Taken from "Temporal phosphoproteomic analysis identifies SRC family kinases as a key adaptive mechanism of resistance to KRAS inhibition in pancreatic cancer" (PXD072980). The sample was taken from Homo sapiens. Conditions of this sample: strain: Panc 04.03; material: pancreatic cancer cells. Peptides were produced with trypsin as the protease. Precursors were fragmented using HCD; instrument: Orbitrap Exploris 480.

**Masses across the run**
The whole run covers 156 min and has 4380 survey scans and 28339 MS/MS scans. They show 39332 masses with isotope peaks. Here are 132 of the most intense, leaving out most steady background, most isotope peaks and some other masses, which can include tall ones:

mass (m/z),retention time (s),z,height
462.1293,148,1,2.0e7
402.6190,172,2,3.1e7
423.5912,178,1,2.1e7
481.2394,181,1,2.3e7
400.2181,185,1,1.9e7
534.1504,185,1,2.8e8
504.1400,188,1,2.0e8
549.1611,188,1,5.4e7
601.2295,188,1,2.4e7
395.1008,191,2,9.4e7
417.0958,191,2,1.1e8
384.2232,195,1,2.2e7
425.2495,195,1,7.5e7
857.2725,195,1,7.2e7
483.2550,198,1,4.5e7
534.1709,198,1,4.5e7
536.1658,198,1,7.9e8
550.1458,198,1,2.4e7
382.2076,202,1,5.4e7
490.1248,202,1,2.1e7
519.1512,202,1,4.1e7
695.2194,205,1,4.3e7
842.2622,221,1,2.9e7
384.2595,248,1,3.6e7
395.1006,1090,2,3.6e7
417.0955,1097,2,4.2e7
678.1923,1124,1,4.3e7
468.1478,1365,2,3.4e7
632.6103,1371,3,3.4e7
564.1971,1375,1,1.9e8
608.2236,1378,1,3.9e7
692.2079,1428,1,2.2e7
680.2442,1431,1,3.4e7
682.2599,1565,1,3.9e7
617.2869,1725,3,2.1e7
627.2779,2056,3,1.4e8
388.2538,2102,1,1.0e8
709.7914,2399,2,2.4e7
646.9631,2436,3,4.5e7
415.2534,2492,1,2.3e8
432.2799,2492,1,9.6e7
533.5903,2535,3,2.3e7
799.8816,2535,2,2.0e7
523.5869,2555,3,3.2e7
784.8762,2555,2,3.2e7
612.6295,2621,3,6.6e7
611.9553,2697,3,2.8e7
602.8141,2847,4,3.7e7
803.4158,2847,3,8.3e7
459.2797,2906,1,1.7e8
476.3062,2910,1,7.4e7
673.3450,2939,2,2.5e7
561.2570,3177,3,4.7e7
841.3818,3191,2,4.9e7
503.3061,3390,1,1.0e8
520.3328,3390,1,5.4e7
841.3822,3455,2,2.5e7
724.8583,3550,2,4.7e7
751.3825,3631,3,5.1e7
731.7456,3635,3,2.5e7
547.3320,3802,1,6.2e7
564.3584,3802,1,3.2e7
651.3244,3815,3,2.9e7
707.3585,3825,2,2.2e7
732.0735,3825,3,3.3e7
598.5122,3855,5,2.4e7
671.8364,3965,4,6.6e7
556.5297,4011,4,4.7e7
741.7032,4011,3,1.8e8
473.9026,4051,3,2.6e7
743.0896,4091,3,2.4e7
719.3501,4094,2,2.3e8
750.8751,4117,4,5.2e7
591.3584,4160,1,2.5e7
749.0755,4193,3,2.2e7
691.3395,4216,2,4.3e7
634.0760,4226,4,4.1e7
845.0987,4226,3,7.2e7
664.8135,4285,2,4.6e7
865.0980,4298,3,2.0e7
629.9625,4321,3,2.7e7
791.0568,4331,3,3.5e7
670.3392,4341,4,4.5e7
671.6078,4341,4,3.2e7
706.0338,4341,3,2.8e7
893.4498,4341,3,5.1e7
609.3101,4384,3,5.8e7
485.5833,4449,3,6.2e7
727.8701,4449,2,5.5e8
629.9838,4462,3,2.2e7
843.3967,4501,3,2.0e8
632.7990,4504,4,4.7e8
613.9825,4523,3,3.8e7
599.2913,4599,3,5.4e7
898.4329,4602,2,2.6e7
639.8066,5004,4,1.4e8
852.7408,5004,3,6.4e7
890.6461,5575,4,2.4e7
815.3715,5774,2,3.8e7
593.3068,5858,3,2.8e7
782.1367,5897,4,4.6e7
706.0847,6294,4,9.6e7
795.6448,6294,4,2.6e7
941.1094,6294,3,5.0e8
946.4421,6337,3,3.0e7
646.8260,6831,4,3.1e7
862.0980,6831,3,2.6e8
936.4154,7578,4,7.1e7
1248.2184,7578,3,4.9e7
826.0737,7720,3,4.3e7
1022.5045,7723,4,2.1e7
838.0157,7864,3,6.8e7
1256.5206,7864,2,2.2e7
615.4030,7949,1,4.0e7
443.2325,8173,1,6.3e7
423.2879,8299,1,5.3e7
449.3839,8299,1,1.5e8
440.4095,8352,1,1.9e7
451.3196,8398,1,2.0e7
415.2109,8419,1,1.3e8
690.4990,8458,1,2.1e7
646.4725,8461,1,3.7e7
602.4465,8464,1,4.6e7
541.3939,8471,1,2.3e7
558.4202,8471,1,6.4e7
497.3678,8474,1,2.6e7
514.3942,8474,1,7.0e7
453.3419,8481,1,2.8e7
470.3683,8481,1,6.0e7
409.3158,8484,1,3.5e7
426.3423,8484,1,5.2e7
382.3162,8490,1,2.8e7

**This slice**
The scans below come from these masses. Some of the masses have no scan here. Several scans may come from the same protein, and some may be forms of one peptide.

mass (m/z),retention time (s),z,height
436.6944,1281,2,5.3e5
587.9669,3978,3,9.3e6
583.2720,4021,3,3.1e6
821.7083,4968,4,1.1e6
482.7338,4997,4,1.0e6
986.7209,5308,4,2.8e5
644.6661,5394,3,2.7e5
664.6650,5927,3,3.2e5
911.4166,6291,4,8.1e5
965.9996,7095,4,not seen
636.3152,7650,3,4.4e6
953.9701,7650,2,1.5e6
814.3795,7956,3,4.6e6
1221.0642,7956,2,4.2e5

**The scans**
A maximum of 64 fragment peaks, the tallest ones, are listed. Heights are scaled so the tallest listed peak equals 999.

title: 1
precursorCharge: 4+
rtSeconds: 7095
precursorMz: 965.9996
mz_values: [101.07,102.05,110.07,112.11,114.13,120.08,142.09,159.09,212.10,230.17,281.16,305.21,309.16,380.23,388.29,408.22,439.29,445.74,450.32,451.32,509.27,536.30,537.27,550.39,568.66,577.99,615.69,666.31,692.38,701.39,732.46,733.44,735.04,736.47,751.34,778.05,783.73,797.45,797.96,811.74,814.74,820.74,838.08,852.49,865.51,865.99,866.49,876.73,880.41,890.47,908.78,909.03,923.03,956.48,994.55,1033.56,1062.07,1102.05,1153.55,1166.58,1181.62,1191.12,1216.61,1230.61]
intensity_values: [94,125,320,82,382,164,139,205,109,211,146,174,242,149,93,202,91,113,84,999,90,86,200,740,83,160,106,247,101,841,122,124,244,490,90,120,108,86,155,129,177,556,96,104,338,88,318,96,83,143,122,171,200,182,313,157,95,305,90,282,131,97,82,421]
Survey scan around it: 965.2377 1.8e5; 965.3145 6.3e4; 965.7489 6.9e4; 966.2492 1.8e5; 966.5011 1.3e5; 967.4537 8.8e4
Peptide: (tmtpro)-SNILWDK(tmtpro)EHIY(ph)DEQPPNVEEWVK(tmtpro) - high
Matched peaks: {"101.07": "imm(Q)", "102.05": "imm(E)", "110.07": "imm(H)", "159.09": "imm(W)", "212.10": "int. PN", "305.21": "cleaved tag", "309.16": "int. PPN", "408.22": "int. PPNV", "451.32": "y1", "537.27": "int. PPNVE", "550.39": "y2", "577.99": "b9(3+)", "615.69": "b10(3+)", "666.31": "int. PPNVEE", "692.38": "y9-H2O(2+)", "701.39": "y9(2+)", "732.46": "b4", "733.44": "b7(2+)", "735.04": "b12(3+)", "736.47": "y3", "778.05": "b13(3+)", "797.96": "b8(2+)", "820.74": "b14(3+)", "865.51": "y4", "866.49": "b9(2+)", "923.03": "b10(2+)", "956.48": "b18(3+)", "994.55": "y5", "1033.56": "b6", "1102.05": "b12(2+)", "1166.58": "b13(2+)", "1230.61": "b14(2+)"}

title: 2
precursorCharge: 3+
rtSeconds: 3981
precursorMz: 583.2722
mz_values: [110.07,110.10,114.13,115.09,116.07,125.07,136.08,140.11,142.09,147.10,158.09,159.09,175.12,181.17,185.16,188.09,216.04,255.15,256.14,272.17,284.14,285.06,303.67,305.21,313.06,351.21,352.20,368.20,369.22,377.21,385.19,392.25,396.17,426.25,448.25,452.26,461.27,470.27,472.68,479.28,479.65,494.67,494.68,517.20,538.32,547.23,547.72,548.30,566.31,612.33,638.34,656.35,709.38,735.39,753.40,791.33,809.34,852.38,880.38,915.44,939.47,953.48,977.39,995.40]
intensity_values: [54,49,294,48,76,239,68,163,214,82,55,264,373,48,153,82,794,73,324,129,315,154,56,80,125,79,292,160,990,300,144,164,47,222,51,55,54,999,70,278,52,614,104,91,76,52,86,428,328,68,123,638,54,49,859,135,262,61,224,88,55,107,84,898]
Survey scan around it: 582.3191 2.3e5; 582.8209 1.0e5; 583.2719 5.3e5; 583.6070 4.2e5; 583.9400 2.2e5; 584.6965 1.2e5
Peptide: (tmtpro)-SSSY(ph)ADPWTPPR - high
Matched peaks: {"136.08": "imm(Y)", "158.09": "y1-NH3", "159.09": "imm(W)", "175.12": "y1", "216.04": "imm(Y(ph))", "255.15": "y2-NH3", "256.14": "int. PW-CO", "272.17": "y2", "284.14": "int. PW", "305.21": "cleaved tag", "351.21": "y3-H2O", "352.20": "y3-NH3", "368.20": "y6-H2O(2+)", "369.22": "y3", "377.21": "y6(2+)", "385.19": "int. PWT", "392.25": "b1", "452.26": "y4-H2O", "461.27": "b2-H2O", "470.27": "y4", "479.28": "b2", "538.32": "a3", "548.30": "b3-H2O", "566.31": "b3", "638.34": "y5-H2O", "656.35": "y5", "735.39": "y6-H2O", "753.40": "y6", "791.33": "b4-H2O", "809.34": "b4", "852.38": "a5", "880.38": "b5", "939.47": "y8", "977.39": "b6-H2O", "995.40": "b6"}

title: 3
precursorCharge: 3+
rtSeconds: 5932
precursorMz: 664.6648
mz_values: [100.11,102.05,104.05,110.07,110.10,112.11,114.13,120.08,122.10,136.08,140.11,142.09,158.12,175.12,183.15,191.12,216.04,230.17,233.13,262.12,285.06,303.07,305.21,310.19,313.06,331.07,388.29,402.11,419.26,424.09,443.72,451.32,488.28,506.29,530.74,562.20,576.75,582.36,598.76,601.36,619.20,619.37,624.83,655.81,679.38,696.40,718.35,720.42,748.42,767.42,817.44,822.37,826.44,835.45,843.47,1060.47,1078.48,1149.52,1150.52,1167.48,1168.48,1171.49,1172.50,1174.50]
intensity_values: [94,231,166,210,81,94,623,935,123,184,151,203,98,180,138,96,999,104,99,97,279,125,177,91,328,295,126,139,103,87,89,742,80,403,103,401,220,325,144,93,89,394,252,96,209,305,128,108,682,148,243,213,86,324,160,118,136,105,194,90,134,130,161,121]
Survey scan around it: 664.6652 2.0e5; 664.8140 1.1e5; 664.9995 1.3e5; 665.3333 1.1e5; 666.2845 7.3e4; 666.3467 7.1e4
Peptide: (tmtpro)-NSLESY(ph)AFNMK(tmtpro) - high
Matched peaks: {"102.05": "imm(E)", "104.05": "imm(M)", "120.08": "imm(F)", "136.08": "imm(Y)", "216.04": "imm(Y(ph))", "262.12": "int. FN", "303.07": "int. SY(ph)-CO", "305.21": "cleaved tag", "313.06": "int. SY(ph)-H2O", "331.07": "int. SY(ph)", "402.11": "int. SY(ph)A", "419.26": "b1", "451.32": "y1", "488.28": "b2-H2O", "506.29": "b2", "582.36": "y2", "601.36": "b3-H2O", "619.37": "b3", "679.38": "y3-NH3", "696.40": "y3", "720.42": "a4", "748.42": "b4", "817.44": "b5-H2O", "826.44": "y4-NH3", "835.45": "b5", "843.47": "y4", "1060.47": "b6-H2O", "1078.48": "b6", "1149.52": "b7"}

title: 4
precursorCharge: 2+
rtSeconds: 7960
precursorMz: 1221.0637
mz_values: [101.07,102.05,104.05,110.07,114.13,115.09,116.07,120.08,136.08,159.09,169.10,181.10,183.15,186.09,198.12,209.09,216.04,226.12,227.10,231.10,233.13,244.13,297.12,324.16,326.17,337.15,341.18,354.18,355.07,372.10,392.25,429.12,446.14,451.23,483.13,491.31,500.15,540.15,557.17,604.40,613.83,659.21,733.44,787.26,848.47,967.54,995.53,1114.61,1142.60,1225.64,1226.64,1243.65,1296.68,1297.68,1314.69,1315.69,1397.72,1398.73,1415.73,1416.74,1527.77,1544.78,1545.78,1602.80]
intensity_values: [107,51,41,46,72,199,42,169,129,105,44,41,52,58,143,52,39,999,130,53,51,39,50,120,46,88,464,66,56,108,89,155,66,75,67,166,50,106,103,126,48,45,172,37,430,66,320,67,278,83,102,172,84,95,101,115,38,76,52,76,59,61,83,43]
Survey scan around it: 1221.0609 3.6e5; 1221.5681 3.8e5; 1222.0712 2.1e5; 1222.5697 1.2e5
Peptide: (tmtpro)-SVLEDFFTATEGQY(ph)QPQP - high
Matched peaks: {"101.07": "imm(Q)", "102.05": "imm(E)", "116.07": "y1", "120.08": "imm(F)", "136.08": "imm(Y)", "186.09": "int. GQ", "216.04": "imm(Y(ph))", "226.12": "y2-H2O", "227.10": "y2-NH3", "231.10": "int. TE", "244.13": "y2", "324.16": "y3-NH3", "341.18": "y3", "354.18": "int. QPQ", "372.10": "int. QY(ph)", "392.25": "b1", "429.12": "int. GQY(ph)", "451.23": "y4-H2O", "491.31": "b2", "500.15": "int. QY(ph)Q", "557.17": "int. GQY(ph)Q", "604.40": "b3", "733.44": "b4", "848.47": "b5", "967.54": "a6", "995.53": "b6", "1114.61": "a7", "1142.60": "b7", "1225.64": "b8-H2O", "1226.64": "b8-H2O iso1", "1243.65": "b8", "1296.68": "b9-H2O", "1297.68": "b9-H2O iso1", "1314.69": "b9", "1315.69": "b9 iso1", "1397.72": "b10-H2O", "1415.73": "b10", "1416.74": "b10 iso1", "1544.78": "b11", "1545.78": "b11 iso1"}

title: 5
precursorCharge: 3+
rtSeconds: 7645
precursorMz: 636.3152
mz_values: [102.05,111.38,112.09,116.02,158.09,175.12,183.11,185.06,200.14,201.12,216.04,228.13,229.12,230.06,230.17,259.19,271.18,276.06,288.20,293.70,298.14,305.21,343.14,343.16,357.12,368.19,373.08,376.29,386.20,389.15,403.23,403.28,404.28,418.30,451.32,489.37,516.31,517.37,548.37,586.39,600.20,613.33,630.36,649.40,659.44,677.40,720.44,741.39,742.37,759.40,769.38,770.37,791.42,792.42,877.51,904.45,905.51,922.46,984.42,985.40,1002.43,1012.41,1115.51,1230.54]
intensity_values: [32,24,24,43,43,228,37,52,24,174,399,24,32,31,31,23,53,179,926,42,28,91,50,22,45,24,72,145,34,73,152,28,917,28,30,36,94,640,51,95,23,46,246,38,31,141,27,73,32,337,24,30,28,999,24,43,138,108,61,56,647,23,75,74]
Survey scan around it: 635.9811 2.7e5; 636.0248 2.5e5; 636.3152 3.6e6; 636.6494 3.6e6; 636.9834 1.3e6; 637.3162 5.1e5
Peptide: (tmtpro)-VIC(cam)DIY(ph)ENLDLR - high
Matched peaks: {"102.05": "imm(E)", "112.09": "imm(R-NH3)", "158.09": "y1-NH3", "175.12": "y1", "200.14": "int. NL-CO", "201.12": "int. DI-CO", "216.04": "imm(Y(ph))", "228.13": "int. NL", "229.12": "int. DI", "271.18": "y2-NH3", "276.06": "int. C(cam)D", "288.20": "y2", "305.21": "cleaved tag", "343.16": "int. NLD", "357.12": "int. IY(ph)", "373.08": "int. Y(ph)E", "376.29": "a1", "386.20": "y3-NH3", "389.15": "int. IC(cam)D", "403.23": "y3", "404.28": "b1", "489.37": "a2", "516.31": "y4", "517.37": "b2", "600.20": "int. IY(ph)EN", "613.33": "y5-NH3", "630.36": "y5", "649.40": "a3", "677.40": "b3", "741.39": "y6-H2O", "742.37": "y6-NH3", "759.40": "y6", "792.42": "b4", "877.51": "a5", "905.51": "b5", "984.42": "y7-H2O", "985.40": "y7-NH3", "1002.43": "y7", "1115.51": "y8", "1230.54": "y9"}

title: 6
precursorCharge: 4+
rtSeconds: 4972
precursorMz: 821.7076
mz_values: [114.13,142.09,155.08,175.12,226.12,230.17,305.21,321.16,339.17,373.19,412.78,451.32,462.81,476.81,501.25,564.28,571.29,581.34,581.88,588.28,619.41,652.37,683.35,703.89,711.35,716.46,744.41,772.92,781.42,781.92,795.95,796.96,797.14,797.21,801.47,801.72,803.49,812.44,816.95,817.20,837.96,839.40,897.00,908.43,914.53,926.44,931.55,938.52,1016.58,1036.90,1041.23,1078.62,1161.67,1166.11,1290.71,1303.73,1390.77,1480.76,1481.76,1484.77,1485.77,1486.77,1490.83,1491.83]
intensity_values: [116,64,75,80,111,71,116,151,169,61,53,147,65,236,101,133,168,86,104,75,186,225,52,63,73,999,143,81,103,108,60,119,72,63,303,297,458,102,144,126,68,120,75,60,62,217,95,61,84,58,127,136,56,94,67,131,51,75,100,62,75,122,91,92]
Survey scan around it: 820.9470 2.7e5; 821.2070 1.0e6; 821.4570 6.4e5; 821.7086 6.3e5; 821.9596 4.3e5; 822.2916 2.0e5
Peptide: no peptide assigned

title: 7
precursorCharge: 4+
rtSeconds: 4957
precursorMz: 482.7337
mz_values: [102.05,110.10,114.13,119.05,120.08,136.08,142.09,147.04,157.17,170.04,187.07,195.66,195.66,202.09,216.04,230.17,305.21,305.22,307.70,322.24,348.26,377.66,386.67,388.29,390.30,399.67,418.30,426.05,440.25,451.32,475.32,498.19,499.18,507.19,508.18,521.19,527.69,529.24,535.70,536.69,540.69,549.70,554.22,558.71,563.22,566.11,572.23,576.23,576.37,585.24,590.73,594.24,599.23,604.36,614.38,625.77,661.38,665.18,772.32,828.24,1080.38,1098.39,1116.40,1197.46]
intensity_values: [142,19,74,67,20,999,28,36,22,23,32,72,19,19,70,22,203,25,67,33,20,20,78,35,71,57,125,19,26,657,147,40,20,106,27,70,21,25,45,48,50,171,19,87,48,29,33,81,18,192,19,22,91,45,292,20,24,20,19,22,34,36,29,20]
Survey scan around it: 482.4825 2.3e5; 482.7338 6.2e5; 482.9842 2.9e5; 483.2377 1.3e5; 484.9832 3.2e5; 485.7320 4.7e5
Peptide: (tmtpro)-LGEGS(ph)Y(ph)GSVYK(tmtpro) - medium / (tmtpro)-LGEGSY(ph)GS(ph)VYK(tmtpro) - very low
Matched peaks for the leading candidate: {"102.05": "imm(E)", "136.08": "imm(Y)", "187.07": "int. GE", "216.04": "imm(Y(ph))", "305.21": "cleaved tag", "307.70": "y2(2+)", "390.30": "a1", "418.30": "b1", "451.32": "y1", "475.32": "b2", "576.37": "a3", "604.36": "b3", "614.38": "y2", "661.38": "b4", "1197.46": "b8-H2O"}

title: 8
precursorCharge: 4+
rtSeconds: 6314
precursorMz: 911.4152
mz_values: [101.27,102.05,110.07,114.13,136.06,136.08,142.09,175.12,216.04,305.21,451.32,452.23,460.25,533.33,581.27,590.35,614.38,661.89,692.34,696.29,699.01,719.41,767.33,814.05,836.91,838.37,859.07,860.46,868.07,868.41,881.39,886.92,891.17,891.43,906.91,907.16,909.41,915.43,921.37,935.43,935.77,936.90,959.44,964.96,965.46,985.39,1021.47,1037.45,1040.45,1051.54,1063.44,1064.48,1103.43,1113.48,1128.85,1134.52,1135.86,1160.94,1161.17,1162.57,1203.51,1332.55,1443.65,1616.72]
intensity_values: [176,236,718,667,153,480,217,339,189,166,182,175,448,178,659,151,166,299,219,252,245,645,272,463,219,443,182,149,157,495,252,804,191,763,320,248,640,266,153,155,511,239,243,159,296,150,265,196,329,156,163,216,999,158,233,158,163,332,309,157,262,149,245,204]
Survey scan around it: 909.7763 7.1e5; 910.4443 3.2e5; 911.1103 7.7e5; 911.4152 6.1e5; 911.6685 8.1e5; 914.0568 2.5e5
Peptide: (tmtpro)-LDK(tmtpro)ELDDY(ph)REESEEYMAAADEYNR - fairly high / (tmtpro)-LDK(tmtpro)ELDDYREES(ph)EEYMAAADEYNR - very low
Matched peaks for the leading candidate: {"102.05": "imm(E)", "136.08": "imm(Y)", "175.12": "y1", "216.04": "imm(Y(ph))", "305.21": "cleaved tag", "452.23": "y3", "533.33": "b2", "581.27": "y4", "661.89": "b6(2+)", "696.29": "y5", "699.01": "b11(3+)", "719.41": "b7(2+)", "767.33": "y6", "814.05": "b14(3+)", "838.37": "y7", "868.41": "b15(3+)", "886.92": "p-H3PO4(4+)", "906.91": "p-H2O(4+)", "907.16": "p-NH3(4+)", "909.41": "y8", "935.77": "b17(3+)", "959.44": "b18(3+)", "1021.47": "b20(3+)", "1037.45": "y22(3+)", "1040.45": "y9", "1064.48": "b21(3+)", "1103.43": "y17(2+)", "1160.94": "y18(2+)", "1203.51": "y10", "1332.55": "y11"}

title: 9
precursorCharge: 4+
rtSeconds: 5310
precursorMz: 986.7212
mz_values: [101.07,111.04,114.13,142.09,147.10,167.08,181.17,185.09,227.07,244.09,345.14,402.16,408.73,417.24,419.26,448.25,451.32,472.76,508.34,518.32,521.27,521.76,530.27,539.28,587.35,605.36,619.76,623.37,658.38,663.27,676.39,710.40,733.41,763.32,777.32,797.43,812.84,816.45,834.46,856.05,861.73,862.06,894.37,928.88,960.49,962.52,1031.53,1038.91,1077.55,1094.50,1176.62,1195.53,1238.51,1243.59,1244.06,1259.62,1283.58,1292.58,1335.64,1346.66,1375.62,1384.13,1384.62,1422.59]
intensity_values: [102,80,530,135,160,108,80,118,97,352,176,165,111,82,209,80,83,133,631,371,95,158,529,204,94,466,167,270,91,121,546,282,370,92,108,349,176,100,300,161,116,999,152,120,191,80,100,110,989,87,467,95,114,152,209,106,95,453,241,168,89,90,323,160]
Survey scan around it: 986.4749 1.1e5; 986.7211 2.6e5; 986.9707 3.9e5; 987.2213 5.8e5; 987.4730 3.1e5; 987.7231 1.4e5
Peptide: (tmtpro)-NVSAGTQDVPSPPSDYVERVDS(ph)PMAYSSN(deam)GK(tmtpro) - fairly high
Matched peaks: {"101.07": "imm(Q)", "167.08": "int. PS-H2O", "185.09": "int. PS", "244.09": "int. QD", "345.14": "int. TQD", "402.16": "int. GTQD", "419.26": "b1", "451.32": "y1", "508.34": "y2", "518.32": "b2", "587.35": "b3-H2O", "605.36": "b3", "623.37": "y3", "658.38": "b4-H2O", "676.39": "b4", "710.40": "y4", "733.41": "b5", "797.43": "y5", "816.45": "b6-H2O", "834.46": "b6", "862.06": "y20(3+)", "960.49": "y6", "962.52": "b7", "1031.53": "y7", "1077.55": "b8", "1094.50": "y16(2+)", "1176.62": "b9", "1195.53": "y18(2+)", "1243.59": "y20-H3PO4(2+)", "1244.06": "y19(2+)", "1259.62": "y9", "1283.58": "y20-H2O(2+)", "1292.58": "y20(2+)", "1335.64": "y22-H3PO4(2+)", "1375.62": "y22-H2O(2+)", "1384.62": "y22(2+)"}

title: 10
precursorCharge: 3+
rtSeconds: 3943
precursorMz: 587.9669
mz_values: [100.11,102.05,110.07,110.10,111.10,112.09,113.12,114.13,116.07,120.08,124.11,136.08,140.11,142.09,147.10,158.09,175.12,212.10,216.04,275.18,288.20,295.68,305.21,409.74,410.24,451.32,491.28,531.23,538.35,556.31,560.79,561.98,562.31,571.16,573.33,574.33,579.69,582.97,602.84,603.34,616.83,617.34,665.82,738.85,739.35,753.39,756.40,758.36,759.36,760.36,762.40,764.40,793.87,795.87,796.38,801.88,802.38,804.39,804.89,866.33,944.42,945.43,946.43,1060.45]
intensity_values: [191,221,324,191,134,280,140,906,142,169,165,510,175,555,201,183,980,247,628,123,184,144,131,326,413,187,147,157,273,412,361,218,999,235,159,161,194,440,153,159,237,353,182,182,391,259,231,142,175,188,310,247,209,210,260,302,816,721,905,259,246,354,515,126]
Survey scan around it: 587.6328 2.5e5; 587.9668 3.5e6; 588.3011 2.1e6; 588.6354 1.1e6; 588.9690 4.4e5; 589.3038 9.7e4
Peptide: (tmtpro)-ERLDGENIY(ph)IR - high
Matched peaks: {"102.05": "imm(E)", "112.09": "imm(R-NH3)", "136.08": "imm(Y)", "158.09": "y1-NH3", "175.12": "y1", "216.04": "imm(Y(ph))", "288.20": "y2", "295.68": "b2(2+)", "305.21": "cleaved tag", "409.74": "b4(2+)", "531.23": "y3", "573.33": "b2-NH3", "758.36": "y5", "944.42": "y7"}

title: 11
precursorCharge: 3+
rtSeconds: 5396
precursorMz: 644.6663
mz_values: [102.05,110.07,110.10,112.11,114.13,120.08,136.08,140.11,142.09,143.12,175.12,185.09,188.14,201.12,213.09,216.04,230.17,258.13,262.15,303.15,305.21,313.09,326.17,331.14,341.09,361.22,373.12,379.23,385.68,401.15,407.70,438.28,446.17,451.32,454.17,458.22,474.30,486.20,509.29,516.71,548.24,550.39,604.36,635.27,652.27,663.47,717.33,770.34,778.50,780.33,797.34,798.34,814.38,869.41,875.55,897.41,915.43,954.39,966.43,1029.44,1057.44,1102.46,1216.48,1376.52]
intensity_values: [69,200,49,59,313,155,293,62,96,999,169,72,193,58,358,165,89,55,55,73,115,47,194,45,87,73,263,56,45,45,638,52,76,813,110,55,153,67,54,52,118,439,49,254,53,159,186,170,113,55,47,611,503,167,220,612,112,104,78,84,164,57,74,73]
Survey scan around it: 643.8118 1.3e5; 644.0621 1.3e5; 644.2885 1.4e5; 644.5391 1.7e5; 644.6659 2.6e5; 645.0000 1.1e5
Peptide: (tmtpro)-Y(ph)SYVC(cam)PDLVK(tmtpro) - high
Matched peaks: {"136.08": "imm(Y)", "216.04": "imm(Y(ph))", "305.21": "cleaved tag", "326.17": "int. PDL", "373.12": "int. C(cam)PD", "438.28": "y5(2+)", "451.32": "y1", "486.20": "int. C(cam)PDL", "509.29": "y6-H2O(2+)", "548.24": "b1", "550.39": "y2", "635.27": "b2", "663.47": "y3", "770.34": "a3", "778.50": "y4", "780.33": "b3-H2O", "798.34": "b3", "869.41": "a4", "875.55": "y5", "897.41": "b4", "1029.44": "a5", "1057.44": "b5"}

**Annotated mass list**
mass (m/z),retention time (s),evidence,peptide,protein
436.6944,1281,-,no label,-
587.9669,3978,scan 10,(tmtpro)-ERLDGENIY(ph)IR,EPB41
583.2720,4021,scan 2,(tmtpro)-SSSY(ph)ADPWTPPR,ABLIM3 (or a close relative)
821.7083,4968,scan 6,no label,-
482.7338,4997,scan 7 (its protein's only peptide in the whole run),(tmtpro)-LGEGS(ph)Y(ph)GSVYK(tmtpro) (site uncertain),STK4 (rests on one peptide)
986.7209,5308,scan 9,(tmtpro)-NVSAGTQDVPSPPSDYVERVDS(ph)PMAYSSN(deam)GK(tmtpro),OCLN
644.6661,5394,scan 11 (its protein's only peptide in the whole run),(tmtpro)-Y(ph)SYVC(cam)PDLVK(tmtpro),ACTR3 (rests on one peptide)
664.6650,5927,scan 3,(tmtpro)-NSLESY(ph)AFNMK(tmtpro),HSPA8
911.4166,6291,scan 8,(tmtpro)-LDK(tmtpro)ELDDY(ph)REESEEYMAAADEYNR (site uncertain),OCLN
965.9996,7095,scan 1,(tmtpro)-SNILWDK(tmtpro)EHIY(ph)DEQPPNVEEWVK(tmtpro),OCLN
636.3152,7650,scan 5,(tmtpro)-VIC(cam)DIY(ph)ENLDLR,ABLIM3 (or a close relative)
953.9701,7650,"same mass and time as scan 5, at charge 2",(tmtpro)-VIC(cam)DIY(ph)ENLDLR,ABLIM3 (or a close relative)
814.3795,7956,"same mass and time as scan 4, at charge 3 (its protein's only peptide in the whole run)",(tmtpro)-SVLEDFFTATEGQY(ph)QPQP,LCK (rests on one peptide)
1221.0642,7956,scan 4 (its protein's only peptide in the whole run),(tmtpro)-SVLEDFFTATEGQY(ph)QPQP,LCK (rests on one peptide)

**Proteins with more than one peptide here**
- Scans 1, 8 and 9: 3 peptides of Occludin (OCLN, Q16625). These scans cover residues 277-330 and 460-483 of its 522 residues.
- Scans 2 and 5: 2 peptides of Isoform 2 of Actin-binding LIM protein 3 (ABLIM3, O94929-2). These scans cover residues 294-305 and 424-435 of its 544 residues. Each could also come from a close relative.